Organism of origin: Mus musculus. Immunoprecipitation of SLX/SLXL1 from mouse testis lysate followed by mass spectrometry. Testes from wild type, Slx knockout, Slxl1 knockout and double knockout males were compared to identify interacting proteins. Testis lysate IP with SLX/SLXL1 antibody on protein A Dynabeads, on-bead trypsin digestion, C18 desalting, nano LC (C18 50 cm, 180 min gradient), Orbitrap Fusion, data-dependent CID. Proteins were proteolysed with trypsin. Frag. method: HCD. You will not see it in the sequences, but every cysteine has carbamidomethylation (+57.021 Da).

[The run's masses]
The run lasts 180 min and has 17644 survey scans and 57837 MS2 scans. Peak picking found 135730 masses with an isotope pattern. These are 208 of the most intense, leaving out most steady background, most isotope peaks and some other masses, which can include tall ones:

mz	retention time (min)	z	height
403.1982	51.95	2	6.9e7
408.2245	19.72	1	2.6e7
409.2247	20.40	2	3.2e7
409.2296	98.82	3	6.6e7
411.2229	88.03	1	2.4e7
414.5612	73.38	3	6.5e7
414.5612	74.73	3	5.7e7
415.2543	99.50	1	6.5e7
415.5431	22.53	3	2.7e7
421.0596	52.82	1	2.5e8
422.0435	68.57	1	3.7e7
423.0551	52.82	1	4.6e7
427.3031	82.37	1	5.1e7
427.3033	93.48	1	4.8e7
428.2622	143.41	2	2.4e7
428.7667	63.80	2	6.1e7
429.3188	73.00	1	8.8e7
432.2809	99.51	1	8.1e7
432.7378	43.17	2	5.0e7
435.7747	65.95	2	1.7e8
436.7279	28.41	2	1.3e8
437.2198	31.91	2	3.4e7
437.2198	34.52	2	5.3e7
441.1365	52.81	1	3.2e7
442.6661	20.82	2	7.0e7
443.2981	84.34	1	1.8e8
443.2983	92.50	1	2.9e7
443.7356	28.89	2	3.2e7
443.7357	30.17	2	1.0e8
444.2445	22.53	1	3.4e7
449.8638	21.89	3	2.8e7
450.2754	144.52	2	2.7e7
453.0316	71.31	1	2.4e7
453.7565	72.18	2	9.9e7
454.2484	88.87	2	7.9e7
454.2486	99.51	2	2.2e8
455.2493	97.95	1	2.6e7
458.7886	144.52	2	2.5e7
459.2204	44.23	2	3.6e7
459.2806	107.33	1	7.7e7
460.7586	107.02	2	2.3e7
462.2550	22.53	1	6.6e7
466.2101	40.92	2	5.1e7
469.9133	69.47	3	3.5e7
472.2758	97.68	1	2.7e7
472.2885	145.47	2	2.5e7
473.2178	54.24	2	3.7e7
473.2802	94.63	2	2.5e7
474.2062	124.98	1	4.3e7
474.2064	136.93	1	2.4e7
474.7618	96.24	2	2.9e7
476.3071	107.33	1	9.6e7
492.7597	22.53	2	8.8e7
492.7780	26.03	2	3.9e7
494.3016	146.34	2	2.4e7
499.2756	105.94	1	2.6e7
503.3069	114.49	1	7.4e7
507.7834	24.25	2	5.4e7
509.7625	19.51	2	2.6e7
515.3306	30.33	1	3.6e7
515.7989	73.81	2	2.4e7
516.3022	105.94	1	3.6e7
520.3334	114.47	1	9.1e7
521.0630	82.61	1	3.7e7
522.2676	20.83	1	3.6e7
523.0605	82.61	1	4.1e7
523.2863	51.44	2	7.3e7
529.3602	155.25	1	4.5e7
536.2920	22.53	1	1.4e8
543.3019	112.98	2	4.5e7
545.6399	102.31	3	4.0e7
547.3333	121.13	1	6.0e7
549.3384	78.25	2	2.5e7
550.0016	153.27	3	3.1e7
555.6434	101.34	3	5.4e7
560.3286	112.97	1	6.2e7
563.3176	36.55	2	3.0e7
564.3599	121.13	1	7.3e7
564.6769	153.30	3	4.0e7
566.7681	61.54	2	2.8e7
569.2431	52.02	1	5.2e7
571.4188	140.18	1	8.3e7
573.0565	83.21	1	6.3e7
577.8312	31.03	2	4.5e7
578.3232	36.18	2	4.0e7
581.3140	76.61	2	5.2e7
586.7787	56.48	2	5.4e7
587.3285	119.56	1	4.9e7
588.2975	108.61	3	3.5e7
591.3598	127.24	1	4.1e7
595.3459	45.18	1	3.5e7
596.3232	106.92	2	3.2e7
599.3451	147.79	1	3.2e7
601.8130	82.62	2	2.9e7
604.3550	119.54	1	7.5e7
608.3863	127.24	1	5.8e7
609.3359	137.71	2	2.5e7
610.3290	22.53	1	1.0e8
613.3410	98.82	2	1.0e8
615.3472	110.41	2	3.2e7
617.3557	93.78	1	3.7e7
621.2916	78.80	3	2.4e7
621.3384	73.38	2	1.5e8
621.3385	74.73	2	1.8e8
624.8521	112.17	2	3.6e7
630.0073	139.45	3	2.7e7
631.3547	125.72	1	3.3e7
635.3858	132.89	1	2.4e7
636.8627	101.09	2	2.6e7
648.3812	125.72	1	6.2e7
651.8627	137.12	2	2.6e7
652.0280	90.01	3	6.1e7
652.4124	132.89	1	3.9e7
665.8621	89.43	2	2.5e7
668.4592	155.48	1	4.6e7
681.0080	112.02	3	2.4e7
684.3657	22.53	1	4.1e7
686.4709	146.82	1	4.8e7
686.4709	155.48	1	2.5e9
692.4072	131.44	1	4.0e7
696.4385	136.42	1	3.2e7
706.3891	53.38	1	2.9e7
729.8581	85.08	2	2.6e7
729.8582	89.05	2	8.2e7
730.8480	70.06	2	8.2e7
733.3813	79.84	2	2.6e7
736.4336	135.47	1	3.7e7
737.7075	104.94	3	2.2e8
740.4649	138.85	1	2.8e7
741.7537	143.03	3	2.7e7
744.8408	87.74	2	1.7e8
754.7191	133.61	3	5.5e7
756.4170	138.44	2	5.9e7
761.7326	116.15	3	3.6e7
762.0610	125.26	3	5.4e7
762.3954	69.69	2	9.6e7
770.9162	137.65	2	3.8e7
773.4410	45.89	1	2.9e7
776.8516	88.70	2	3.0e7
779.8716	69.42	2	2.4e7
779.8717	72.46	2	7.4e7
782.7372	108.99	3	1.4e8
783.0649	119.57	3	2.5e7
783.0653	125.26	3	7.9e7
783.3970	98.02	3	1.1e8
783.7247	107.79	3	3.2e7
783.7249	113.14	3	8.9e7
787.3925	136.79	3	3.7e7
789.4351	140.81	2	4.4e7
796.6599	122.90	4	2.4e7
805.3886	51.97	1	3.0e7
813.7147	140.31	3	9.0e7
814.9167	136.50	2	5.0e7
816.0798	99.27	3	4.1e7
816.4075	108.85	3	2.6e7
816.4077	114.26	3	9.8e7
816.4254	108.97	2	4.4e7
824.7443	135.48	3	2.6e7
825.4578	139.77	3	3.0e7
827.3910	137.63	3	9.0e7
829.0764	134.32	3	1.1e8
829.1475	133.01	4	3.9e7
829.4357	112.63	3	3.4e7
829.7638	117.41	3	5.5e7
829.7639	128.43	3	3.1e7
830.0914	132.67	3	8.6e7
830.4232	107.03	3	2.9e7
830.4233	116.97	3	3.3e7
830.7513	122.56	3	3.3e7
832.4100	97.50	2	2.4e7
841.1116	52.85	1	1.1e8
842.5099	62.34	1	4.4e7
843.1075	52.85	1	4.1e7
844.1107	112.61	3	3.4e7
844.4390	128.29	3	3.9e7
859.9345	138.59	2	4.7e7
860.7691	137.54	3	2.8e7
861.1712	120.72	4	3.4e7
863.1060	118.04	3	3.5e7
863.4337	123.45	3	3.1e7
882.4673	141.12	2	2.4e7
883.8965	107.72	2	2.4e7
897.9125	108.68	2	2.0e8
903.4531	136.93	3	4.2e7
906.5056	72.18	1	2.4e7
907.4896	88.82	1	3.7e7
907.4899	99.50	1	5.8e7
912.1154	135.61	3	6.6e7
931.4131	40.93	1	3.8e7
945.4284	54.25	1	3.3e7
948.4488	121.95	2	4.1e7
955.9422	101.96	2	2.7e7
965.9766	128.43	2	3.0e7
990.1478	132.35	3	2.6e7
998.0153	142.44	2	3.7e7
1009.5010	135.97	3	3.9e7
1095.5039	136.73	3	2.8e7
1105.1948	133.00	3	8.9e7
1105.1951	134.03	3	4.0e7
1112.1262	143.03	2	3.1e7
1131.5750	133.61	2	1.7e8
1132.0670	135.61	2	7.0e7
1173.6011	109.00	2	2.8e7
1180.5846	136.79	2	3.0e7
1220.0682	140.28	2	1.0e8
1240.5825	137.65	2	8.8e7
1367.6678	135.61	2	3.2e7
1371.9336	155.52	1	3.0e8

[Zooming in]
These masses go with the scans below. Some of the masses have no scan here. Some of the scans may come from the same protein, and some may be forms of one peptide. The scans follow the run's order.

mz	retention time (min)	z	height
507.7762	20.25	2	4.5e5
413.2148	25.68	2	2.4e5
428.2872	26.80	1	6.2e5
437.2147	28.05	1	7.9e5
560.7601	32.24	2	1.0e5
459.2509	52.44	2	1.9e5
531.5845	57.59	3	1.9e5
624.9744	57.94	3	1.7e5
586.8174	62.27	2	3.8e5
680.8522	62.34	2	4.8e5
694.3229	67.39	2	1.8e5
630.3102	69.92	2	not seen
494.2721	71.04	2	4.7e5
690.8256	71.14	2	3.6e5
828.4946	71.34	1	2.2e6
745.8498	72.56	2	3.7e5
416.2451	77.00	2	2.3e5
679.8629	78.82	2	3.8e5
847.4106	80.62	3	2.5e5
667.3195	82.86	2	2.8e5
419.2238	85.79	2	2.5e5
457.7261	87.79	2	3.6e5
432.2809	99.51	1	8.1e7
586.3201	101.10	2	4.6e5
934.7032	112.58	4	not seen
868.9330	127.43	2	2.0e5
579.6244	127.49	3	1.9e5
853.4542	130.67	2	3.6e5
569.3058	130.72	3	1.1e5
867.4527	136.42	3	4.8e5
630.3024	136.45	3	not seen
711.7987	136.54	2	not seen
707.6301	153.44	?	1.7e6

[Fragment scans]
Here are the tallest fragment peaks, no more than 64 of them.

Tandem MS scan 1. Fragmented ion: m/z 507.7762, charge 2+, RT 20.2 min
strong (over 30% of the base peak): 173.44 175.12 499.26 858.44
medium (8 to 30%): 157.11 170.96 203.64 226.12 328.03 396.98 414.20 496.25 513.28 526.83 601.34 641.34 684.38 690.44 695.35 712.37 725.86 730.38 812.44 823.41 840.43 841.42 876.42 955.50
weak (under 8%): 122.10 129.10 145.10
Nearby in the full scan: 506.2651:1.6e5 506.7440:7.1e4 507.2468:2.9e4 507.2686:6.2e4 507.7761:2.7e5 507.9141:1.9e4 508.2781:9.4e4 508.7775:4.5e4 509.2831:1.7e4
Top hit: RQEVQAQR (99%)
Protein: Coiled-coil domain-containing protein 18 (Ccdc18, Q640L5)
Peak identities: 175.12 is y1; 601.34 is y5; 730.38 is y6; 858.44 is y7; 414.20 is b3; 513.28 is b4; 641.34 is b5; 712.37 is b6; 840.43 is b7; 157.11 is y1-H2O; 841.42 is y7-NH3; 496.25 is b4-NH3; 695.35 is b6-NH3; 823.41 is b7-NH3; 499.26 is prec-NH3²⁺

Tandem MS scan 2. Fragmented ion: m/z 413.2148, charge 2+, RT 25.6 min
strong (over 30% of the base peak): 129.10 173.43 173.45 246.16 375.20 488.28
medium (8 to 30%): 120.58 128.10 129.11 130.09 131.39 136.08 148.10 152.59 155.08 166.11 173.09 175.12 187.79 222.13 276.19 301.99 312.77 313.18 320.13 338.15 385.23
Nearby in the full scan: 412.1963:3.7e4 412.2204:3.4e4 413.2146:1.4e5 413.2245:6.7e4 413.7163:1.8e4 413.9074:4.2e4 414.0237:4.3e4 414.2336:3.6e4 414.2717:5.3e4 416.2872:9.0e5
Top hit: EAHLEAR (99%)
Protein: Coiled-coil domain-containing protein 18 (Ccdc18, Q640L5)
Peak identities: 175.12 is y1; 246.16 is y2; 375.20 is y3; 488.28 is y4; 313.18 is y5²⁺; 338.15 is b3; 320.13 is b3-H2O; 173.09 is a2; 129.11 is imm R

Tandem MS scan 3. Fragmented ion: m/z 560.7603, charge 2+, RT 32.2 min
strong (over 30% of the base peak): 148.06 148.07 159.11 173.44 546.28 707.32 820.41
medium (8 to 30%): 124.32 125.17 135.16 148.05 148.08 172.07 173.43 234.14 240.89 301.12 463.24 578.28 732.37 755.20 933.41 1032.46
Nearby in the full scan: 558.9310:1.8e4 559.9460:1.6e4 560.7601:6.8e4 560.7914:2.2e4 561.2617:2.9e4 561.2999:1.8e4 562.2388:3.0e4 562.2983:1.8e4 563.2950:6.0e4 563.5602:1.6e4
Top hit: NGELEDTQSK (99%)
Protein: Coiled-coil domain-containing protein 18 (Ccdc18, Q640L5)
Peak identities: 234.14 is y2; 463.24 is y4; 578.28 is y5; 707.32 is y6; 820.41 is y7; 172.07 is b2; 301.12 is b3

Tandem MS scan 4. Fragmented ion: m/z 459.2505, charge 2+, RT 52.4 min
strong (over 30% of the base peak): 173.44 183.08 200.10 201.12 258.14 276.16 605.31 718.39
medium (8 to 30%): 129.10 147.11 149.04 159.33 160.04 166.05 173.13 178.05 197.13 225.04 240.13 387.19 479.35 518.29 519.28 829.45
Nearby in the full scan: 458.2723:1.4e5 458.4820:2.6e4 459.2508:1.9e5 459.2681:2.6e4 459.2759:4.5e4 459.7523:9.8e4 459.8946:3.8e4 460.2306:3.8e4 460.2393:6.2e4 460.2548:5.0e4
Top hit: AQLSLEEK (99%)
Protein: Coiled-coil domain-containing protein 18 (Ccdc18, Q640L5)
Peak identities: 147.11 is y1; 276.16 is y2; 518.29 is y4; 605.31 is y5; 718.39 is y6; 200.10 is b2; 129.10 is y1-H2O; 258.14 is y2-H2O; 387.19 is y3-H2O; 183.08 is b2-NH3; 173.13 is int(LS-CO); 201.12 is int(LS)

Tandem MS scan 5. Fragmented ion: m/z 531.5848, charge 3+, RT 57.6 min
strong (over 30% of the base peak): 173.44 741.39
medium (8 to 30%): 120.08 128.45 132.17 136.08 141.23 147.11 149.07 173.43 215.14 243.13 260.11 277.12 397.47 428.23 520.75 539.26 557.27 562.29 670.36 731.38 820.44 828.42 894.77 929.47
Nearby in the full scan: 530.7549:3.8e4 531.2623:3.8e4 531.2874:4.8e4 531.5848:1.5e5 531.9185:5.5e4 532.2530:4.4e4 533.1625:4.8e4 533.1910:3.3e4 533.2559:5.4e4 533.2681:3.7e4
Top hit: MQFEQTSAIESGHK (99%)
Protein: Coiled-coil domain-containing protein 18 (Ccdc18, Q640L5)
Peak identities: 147.11 is y1; 428.23 is y4; 557.27 is y5; 670.36 is y6; 741.39 is y7; 828.42 is y8; 929.47 is y9; 260.11 is b2; 539.26 is y5-H2O; 520.75 is y10-NH3²⁺; 215.14 is int(IE-CO); 243.13 is int(IE); 277.12 is int(FE); 120.08 is imm F

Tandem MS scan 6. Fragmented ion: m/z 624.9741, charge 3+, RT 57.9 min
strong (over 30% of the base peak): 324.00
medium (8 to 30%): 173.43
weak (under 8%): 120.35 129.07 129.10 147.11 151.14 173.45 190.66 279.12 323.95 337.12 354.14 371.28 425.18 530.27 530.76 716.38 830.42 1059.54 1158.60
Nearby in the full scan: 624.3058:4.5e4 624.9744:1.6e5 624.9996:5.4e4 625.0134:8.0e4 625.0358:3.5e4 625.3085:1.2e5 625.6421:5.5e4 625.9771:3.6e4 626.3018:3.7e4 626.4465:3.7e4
Top hit: QQNACLVTQNHSLMTK (90%)
Protein: Coiled-coil domain-containing protein 18 (Ccdc18, Q640L5)
Peak identities: 147.11 is y1; 716.38 is y6; 830.42 is y7; 1059.54 is y9; 530.27 is y9²⁺; 1158.60 is y10; 129.10 is y1-H2O; 354.14 is b3-NH3; 425.18 is b4-NH3

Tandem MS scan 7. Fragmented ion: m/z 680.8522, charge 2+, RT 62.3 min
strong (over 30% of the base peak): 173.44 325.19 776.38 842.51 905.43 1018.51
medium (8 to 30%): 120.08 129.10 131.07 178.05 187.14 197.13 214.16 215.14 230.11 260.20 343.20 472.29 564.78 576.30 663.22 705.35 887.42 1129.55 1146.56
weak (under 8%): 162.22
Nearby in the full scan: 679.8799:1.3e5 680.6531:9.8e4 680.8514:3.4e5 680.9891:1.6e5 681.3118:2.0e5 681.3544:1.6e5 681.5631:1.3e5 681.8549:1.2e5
Top hit: LTQIEAENSDLK (99%)
Protein: Coiled-coil domain-containing protein 18 (Ccdc18, Q640L5)
Peak identities: 260.20 is y2; 576.30 is y5; 705.35 is y6; 776.38 is y7; 905.43 is y8; 1018.51 is y9; 1146.56 is y10; 215.14 is b2; 343.20 is b3; 129.10 is y1-H2O; 887.42 is y8-H2O; 1129.55 is y10-NH3; 564.78 is y10-H2O²⁺; 197.13 is b2-H2O; 325.19 is b3-H2O; 187.14 is a2; 230.11 is int(TQ)

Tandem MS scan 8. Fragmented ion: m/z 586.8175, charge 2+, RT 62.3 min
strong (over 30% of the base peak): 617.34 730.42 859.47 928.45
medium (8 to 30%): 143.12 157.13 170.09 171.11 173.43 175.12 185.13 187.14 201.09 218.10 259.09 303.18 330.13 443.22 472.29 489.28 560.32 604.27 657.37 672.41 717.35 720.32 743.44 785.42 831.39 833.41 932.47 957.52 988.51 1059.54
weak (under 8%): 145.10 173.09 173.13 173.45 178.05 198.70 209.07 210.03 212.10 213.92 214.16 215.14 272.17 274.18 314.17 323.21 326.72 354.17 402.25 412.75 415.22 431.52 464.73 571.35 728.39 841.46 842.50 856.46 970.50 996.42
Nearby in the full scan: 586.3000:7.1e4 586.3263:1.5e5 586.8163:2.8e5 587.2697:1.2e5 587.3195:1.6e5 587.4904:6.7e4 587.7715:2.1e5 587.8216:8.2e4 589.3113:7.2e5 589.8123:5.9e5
Top hit: LAEELGASQVR (99%)
Protein: Coiled-coil domain-containing protein 18 (Ccdc18, Q640L5)
Peak identities: 175.12 is y1; 274.18 is y2; 402.25 is y3; 489.28 is y4; 560.32 is y5; 617.34 is y6; 730.42 is y7; 859.47 is y8; 988.51 is y9; 1059.54 is y10; 185.13 is b2; 314.17 is b3; 443.22 is b4; 841.46 is y8-H2O; 970.50 is y9-H2O; 157.13 is a2; 415.22 is a4; 143.12 is int(LG-CO); 171.11 is int(LG); 173.09 is int(AE-CO); 201.09 is int(AE); 259.09 is int(EE); 330.13 is int(AEE)
Probable second peptide in the scan: TITAGAGSLAPGR (2+), giving 215.14 is b2; 657.37 is y7; 785.42 is y9; 856.46 is y10; 957.52 is y11

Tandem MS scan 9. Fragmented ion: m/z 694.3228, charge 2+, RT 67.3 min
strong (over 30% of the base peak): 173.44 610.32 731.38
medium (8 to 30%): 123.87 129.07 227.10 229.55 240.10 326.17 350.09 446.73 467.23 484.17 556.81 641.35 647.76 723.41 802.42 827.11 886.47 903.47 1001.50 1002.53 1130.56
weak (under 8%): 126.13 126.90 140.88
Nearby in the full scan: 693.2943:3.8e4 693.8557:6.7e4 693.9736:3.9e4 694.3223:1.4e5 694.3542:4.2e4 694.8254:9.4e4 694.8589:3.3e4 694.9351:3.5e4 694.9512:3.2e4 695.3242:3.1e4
Top hit: EQEDYIATQYK (90%)
Protein: Coiled-coil domain-containing protein 18 (Ccdc18, Q640L5)
Peak identities: 610.32 is y5; 723.41 is y6; 886.47 is y7; 1001.50 is y8; 240.10 is b2-H2O; 484.17 is b4-H2O

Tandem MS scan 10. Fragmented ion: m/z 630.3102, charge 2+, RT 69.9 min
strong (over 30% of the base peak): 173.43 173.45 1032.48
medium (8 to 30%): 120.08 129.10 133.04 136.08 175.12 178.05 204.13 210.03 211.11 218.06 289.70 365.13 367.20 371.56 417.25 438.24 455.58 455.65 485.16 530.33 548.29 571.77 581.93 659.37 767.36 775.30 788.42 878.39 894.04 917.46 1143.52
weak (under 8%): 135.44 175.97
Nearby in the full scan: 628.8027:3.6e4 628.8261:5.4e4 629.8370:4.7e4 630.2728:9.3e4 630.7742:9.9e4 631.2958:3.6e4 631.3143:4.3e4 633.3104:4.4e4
Top hit: VQDEEEILER (99%)
Protein: Coiled-coil domain-containing protein 18 (Ccdc18, Q640L5)
Peak identities: 175.12 is y1; 417.25 is y3; 530.33 is y4; 659.37 is y5; 788.42 is y6; 917.46 is y7; 1032.48 is y8; 1143.52 is y9-NH3; 571.77 is y9-H2O²⁺; 211.11 is b2-NH3
Probable second peptide in the scan: CGFQDDVAYGK (2+), giving 204.13 is y2; 218.06 is b2; 365.13 is b3; 367.20 is y3; 438.24 is y4; 767.36 is y7

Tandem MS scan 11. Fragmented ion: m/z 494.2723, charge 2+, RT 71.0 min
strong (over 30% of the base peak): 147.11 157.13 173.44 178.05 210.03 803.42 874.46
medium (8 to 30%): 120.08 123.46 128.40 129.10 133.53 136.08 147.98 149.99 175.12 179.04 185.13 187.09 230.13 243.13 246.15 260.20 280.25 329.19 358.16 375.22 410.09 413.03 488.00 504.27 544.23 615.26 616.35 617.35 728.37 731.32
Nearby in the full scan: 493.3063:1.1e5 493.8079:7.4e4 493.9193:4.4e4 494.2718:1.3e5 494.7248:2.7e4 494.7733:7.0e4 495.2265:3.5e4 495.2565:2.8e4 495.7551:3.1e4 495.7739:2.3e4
Top hit: LAGELEDIK (99%)
Protein: Coiled-coil domain-containing protein 18 (Ccdc18, Q640L5)
Peak identities: 147.11 is y1; 260.20 is y2; 375.22 is y3; 504.27 is y4; 617.35 is y5; 803.42 is y7; 874.46 is y8; 185.13 is b2; 129.10 is y1-H2O; 728.37 is y6-H2O; 157.13 is a2; 358.16 is int(LED)

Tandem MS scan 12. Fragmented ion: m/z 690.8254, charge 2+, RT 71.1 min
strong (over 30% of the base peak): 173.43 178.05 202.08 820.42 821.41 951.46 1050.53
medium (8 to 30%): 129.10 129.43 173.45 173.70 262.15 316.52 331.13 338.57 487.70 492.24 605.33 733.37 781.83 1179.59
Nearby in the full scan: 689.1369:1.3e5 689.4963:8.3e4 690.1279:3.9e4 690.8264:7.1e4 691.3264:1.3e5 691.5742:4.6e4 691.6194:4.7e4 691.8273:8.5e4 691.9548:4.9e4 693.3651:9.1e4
Top hit: NSEVMSQLTESR (99%)
Protein: Coiled-coil domain-containing protein 18 (Ccdc18, Q640L5)
Peak identities: 262.15 is y2; 492.24 is y4; 605.33 is y5; 820.42 is y7; 951.46 is y8; 1050.53 is y9; 1179.59 is y10; 202.08 is b2; 331.13 is b3

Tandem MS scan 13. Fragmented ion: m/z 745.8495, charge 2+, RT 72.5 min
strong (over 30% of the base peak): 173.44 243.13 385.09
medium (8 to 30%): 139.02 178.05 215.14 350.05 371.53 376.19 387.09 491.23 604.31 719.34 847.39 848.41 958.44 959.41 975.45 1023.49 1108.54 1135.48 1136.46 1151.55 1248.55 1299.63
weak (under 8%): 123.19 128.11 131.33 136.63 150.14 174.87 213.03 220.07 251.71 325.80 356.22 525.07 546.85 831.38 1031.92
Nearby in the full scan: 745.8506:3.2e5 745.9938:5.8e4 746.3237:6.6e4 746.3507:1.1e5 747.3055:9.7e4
Top hit: LELCQQDIDNSR (99%)
Protein: Coiled-coil domain-containing protein 18 (Ccdc18, Q640L5)
Peak identities: 376.19 is y3; 491.23 is y4; 604.31 is y5; 719.34 is y6; 847.39 is y7; 975.45 is y8; 1135.48 is y9; 1248.55 is y10; 243.13 is b2; 356.22 is b3; 958.44 is y8-NH3; 215.14 is a2

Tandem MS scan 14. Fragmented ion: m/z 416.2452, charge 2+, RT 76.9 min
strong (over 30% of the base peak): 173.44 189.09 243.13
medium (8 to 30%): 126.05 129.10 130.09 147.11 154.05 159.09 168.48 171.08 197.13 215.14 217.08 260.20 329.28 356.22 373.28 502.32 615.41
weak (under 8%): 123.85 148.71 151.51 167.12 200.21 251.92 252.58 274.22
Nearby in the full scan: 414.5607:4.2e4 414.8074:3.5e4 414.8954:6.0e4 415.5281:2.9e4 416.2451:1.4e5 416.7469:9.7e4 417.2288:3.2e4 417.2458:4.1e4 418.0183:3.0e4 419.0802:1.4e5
Top hit: SELEILK (98%)
Protein: Coiled-coil domain-containing protein 18 (Ccdc18, Q640L5)
Peak identities: 147.11 is y1; 260.20 is y2; 373.28 is y3; 502.32 is y4; 615.41 is y5; 217.08 is b2; 129.10 is y1-H2O; 130.09 is y1-NH3; 189.09 is a2; 356.22 is int(LEI)

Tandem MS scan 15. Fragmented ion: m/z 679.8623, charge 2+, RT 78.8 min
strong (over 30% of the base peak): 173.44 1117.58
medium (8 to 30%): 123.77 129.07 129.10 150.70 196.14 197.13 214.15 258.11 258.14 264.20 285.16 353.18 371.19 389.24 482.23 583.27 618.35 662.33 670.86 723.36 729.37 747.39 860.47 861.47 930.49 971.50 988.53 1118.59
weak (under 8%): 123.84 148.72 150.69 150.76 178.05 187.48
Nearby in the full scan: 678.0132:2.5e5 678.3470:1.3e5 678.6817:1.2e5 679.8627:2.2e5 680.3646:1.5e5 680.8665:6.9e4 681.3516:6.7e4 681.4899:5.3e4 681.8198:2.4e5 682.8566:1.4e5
Top hit: QIEQLETQLEK (99%)
Protein: Coiled-coil domain-containing protein 18 (Ccdc18, Q640L5)
Peak identities: 389.24 is y3; 618.35 is y5; 747.39 is y6; 860.47 is y7; 988.53 is y8; 1117.58 is y9; 371.19 is b3; 129.10 is y1-H2O; 258.14 is y2-H2O; 729.37 is y6-H2O; 971.50 is y8-NH3; 353.18 is b3-H2O; 482.23 is b4-NH3; 723.36 is b6-H2O; 214.15 is a2; 670.86 is prec-H2O²⁺; 258.11 is int(EQ)

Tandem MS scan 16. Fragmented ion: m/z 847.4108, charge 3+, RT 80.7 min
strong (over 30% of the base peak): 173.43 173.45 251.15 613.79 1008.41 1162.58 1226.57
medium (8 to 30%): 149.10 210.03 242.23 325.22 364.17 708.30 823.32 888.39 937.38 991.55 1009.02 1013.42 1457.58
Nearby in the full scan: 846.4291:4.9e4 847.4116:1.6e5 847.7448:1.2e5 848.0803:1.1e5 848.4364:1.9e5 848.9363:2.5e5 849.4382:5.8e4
Top hit: LHANLTVNQLSQNVANDSQECGK (90%)
Protein: Coiled-coil domain-containing protein 18 (Ccdc18, Q640L5)
Peak identities: 364.17 is y3; 708.30 is y6; 823.32 is y7; 937.38 is y8; 1008.41 is y9; 251.15 is b2; 991.55 is b9

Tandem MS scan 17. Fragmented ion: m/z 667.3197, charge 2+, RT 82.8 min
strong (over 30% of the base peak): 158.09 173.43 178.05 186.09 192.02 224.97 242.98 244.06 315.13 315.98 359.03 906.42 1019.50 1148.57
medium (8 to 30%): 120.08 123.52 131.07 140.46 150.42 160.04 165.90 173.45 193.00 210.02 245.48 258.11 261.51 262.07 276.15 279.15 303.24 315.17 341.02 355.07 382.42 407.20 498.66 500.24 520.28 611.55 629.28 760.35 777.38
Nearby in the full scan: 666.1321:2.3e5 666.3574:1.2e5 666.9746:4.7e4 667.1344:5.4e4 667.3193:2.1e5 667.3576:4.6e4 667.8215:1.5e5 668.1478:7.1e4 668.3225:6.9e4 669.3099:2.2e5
Top hit: NAELEQELMEK (99%)
Protein: Coiled-coil domain-containing protein 18 (Ccdc18, Q640L5)
Peak identities: 276.15 is y2; 407.20 is y3; 520.28 is y4; 777.38 is y6; 906.42 is y7; 1019.50 is y8; 1148.57 is y9; 186.09 is b2; 315.13 is b3; 760.35 is y6-NH3; 158.09 is a2; 500.24 is int(ELEQ)

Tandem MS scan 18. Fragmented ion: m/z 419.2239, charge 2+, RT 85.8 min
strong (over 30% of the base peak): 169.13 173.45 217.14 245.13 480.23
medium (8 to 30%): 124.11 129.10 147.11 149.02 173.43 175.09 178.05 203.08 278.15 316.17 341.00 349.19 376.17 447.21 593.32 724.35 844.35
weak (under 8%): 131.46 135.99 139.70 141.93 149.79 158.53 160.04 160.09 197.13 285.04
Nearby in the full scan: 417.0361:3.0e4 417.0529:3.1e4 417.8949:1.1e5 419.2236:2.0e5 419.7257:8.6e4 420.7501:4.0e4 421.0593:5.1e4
Top hit: LMIMAMK (99%)
Protein: Coiled-coil domain-containing protein 18 (Ccdc18, Q640L5)
Peak identities: 147.11 is y1; 278.15 is y2; 349.19 is y3; 480.23 is y4; 593.32 is y5; 724.35 is y6; 245.13 is b2; 129.10 is y1-H2O; 217.14 is a2; 316.17 is int(IMA); 376.17 is int(MIM); 447.21 is int(MIMA)

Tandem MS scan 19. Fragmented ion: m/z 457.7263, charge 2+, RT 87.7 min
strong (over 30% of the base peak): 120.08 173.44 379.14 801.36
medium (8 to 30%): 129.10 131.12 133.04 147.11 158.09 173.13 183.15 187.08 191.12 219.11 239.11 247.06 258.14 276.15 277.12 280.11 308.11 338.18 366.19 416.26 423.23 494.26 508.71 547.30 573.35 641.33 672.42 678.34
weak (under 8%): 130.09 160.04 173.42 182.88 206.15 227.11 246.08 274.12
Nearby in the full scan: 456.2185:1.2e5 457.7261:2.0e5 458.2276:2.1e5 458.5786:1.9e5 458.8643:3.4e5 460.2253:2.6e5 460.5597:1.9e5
Top hit: ICFAFEK (99%)
Protein: Coiled-coil domain-containing protein 18 (Ccdc18, Q640L5)
Peak identities: 147.11 is y1; 423.23 is y3; 494.26 is y4; 641.33 is y5; 801.36 is y6; 274.12 is b2; 129.10 is y1-H2O; 130.09 is y1-NH3; 258.14 is y2-H2O; 366.19 is int(FAF); 379.14 is int(CFA); 120.08 is imm F; 133.04 is imm C(cam)
Probable second peptide in the scan: HTVLQNMMQLR (3+), giving 239.11 is b2; 338.18 is b3; 416.26 is y3; 547.30 is y4; 678.34 is y5

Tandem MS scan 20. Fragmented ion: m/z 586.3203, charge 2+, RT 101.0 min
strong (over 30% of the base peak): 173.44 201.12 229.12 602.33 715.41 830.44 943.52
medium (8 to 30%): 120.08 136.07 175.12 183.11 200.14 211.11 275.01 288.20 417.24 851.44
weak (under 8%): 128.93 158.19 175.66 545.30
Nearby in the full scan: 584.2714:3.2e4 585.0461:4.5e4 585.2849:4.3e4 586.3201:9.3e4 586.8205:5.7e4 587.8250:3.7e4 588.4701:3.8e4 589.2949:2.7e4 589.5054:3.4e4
Top hit: EVIDLGQELR (99%)
Protein: Coiled-coil domain-containing protein 18 (Ccdc18, Q640L5)
Peak identities: 175.12 is y1; 288.20 is y2; 417.24 is y3; 602.33 is y5; 715.41 is y6; 830.44 is y7; 943.52 is y8; 229.12 is b2; 211.11 is b2-H2O; 201.12 is a2

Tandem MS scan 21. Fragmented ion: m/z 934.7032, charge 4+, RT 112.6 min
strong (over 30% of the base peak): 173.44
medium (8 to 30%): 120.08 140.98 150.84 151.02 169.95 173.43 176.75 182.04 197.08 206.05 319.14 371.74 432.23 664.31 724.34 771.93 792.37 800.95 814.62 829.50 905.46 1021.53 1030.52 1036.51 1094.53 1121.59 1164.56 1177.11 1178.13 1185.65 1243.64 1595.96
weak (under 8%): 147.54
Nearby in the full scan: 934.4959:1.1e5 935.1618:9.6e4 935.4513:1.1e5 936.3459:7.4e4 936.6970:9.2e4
Top hit: THNLEETSEQNAILQHTLQQQQQMLQQETMR (90%)
Protein: Coiled-coil domain-containing protein 18 (Ccdc18, Q640L5)
Peak identities: 664.31 is y5; 792.37 is y6; 905.46 is y7; 1036.51 is y8; 1164.56 is y9; 724.34 is b6; 1030.52 is b18²⁺; 1094.53 is b19²⁺

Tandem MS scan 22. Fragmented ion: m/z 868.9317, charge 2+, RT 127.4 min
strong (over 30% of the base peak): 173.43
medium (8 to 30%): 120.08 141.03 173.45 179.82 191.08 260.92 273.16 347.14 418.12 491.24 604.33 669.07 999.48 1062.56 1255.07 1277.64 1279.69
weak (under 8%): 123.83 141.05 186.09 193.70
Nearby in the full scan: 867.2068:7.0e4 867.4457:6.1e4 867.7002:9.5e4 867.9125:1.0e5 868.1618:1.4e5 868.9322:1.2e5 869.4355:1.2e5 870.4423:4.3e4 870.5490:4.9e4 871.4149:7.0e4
Top hit: SMQLSQLDMVLDQTK (90%)
Protein: Coiled-coil domain-containing protein 18 (Ccdc18, Q640L5)
Peak identities: 491.24 is y4; 604.33 is y5; 1062.56 is y9; 1277.64 is y11; 347.14 is b3; 191.08 is a2

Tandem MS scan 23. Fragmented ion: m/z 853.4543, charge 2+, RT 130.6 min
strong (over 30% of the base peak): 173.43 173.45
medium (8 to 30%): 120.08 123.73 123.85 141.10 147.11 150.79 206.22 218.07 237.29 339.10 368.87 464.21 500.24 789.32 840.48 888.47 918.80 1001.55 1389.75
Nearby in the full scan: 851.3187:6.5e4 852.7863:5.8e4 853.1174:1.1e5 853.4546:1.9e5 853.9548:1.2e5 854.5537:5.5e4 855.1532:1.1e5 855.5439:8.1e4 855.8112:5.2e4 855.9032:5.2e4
Top hit: TSQFQLIQEELLEK (90%)
Protein: Coiled-coil domain-containing protein 18 (Ccdc18, Q640L5)
Peak identities: 147.11 is y1; 888.47 is y7; 1001.55 is y8; 464.21 is b4; 120.08 is imm F

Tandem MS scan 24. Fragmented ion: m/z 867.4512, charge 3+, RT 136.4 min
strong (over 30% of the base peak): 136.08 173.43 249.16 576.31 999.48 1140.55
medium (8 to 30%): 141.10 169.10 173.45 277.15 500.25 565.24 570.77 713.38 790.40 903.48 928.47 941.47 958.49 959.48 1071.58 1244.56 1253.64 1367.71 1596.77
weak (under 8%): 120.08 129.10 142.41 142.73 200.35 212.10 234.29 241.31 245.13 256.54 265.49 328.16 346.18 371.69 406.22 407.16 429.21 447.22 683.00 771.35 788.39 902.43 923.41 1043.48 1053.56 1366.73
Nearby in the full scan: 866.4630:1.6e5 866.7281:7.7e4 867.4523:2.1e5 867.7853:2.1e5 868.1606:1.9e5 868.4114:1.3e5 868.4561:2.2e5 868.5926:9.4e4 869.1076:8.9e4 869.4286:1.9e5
Top hit: YLPAPFTTLTEIIPDSQHPNFAK (90%)
Protein: Coiled-coil domain-containing protein 18 (Ccdc18, Q640L5)
Peak identities: 576.31 is y5; 713.38 is y6; 928.47 is y8; 1043.48 is y9; 1140.55 is y10; 570.77 is y10²⁺; 1253.64 is y11; 1366.73 is y12; 277.15 is b2; 790.40 is b7; 129.10 is y1-H2O; 249.16 is a2; 141.10 is int(PA-CO); 169.10 is int(PA); 212.10 is int(PN); 245.13 is int(PF); 328.16 is int(PFT-H2O); 346.18 is int(PFT); 447.22 is int(PFTT); 565.24 is int(PDSQH); 120.08 is imm F; 136.08 is imm Y

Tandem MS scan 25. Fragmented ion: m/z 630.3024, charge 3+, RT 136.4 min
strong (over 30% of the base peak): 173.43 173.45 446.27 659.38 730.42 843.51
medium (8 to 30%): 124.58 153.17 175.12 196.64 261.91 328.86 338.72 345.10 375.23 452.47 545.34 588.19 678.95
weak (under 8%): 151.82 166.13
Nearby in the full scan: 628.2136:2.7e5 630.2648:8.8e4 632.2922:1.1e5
Top hit: DNDNEEESLLANVASLR (99%)
Protein: Coiled-coil domain-containing protein 18 (Ccdc18, Q640L5)
Peak identities: 175.12 is y1; 375.23 is y3; 446.27 is y4; 545.34 is y5; 659.38 is y6; 730.42 is y7; 843.51 is y8; 345.10 is b3; 588.19 is b5

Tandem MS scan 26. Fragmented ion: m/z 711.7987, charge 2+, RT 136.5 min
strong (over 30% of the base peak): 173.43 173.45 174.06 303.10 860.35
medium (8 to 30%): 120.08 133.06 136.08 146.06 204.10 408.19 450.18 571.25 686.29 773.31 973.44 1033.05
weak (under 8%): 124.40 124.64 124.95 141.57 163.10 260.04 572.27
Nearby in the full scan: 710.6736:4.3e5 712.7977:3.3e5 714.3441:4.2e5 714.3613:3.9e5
Top hit: (+42.01)-MEFISSDYCTK (99%)
Protein: Coiled-coil domain-containing protein 18 (Ccdc18, Q640L5)
Peak identities: 408.19 is y3; 571.25 is y4; 686.29 is y5; 773.31 is y6; 860.35 is y7; 973.44 is y8; 174.06 is b1; 303.10 is b2; 450.18 is b3; 146.06 is a1; 120.08 is imm F; 136.08 is imm Y

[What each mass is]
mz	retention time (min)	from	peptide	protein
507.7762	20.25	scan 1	RQEVQAQR	Ccdc18
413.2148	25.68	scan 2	EAHLEAR	Ccdc18
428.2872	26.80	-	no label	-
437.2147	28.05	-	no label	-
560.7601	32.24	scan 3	NGELEDTQSK	Ccdc18
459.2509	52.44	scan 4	AQLSLEEK	Ccdc18
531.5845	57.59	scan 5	MQFEQTSAIESGHK	Ccdc18
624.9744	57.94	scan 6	QQNACLVTQNHSLMTK	Ccdc18
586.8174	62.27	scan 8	LAEELGASQVR	Ccdc18
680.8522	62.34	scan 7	LTQIEAENSDLK	Ccdc18
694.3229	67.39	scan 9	EQEDYIATQYK	Ccdc18
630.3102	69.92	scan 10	VQDEEEILER	Ccdc18
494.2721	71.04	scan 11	LAGELEDIK	Ccdc18
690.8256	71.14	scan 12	NSEVMSQLTESR	Ccdc18
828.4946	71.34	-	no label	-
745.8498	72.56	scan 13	LELCQQDIDNSR	Ccdc18
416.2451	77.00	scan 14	SELEILK	Ccdc18
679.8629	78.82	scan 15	QIEQLETQLEK	Ccdc18
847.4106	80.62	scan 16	LHANLTVNQLSQNVANDSQECGK	Ccdc18
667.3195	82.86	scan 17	NAELEQELMEK	Ccdc18
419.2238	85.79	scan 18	LMIMAMK	Ccdc18
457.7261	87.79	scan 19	ICFAFEK	Ccdc18
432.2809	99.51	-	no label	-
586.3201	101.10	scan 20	EVIDLGQELR	Ccdc18
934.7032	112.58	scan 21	THNLEETSEQNAILQHTLQQQQQMLQQETMR	Ccdc18
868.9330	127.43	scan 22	SMQLSQLDMVLDQTK	Ccdc18
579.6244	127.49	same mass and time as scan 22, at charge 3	SMQLSQLDMVLDQTK	Ccdc18
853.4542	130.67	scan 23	TSQFQLIQEELLEK	Ccdc18
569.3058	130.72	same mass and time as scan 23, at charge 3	TSQFQLIQEELLEK	Ccdc18
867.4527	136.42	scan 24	YLPAPFTTLTEIIPDSQHPNFAK	Ccdc18
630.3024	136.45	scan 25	DNDNEEESLLANVASLR	Ccdc18
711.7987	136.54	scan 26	(+42.01)-MEFISSDYCTK	Ccdc18
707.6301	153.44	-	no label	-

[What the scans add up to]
- Scans 1, 2, 3, 4, 5, 6, 7, 8, 9, 10, 11, 12, 13, 14, 15, 16, 17, 18, 19, 20, 21, 22, 23, 24, 25 and 26: 26 peptides of Coiled-coil domain-containing protein 18 (Ccdc18, Q640L5). These scans cover residues 1-28, 128-143, 269-278, 299-305, 322-340, 381-392, 461-483, 532-543, 550-563, 602-612, 630-636, 651-661, 776-816, 899-913, 975-982, 1118-1138, 1156-1163, 1168-1176, 1189-1206, 1317-1339 and 1381-1394 of its 1455 residues.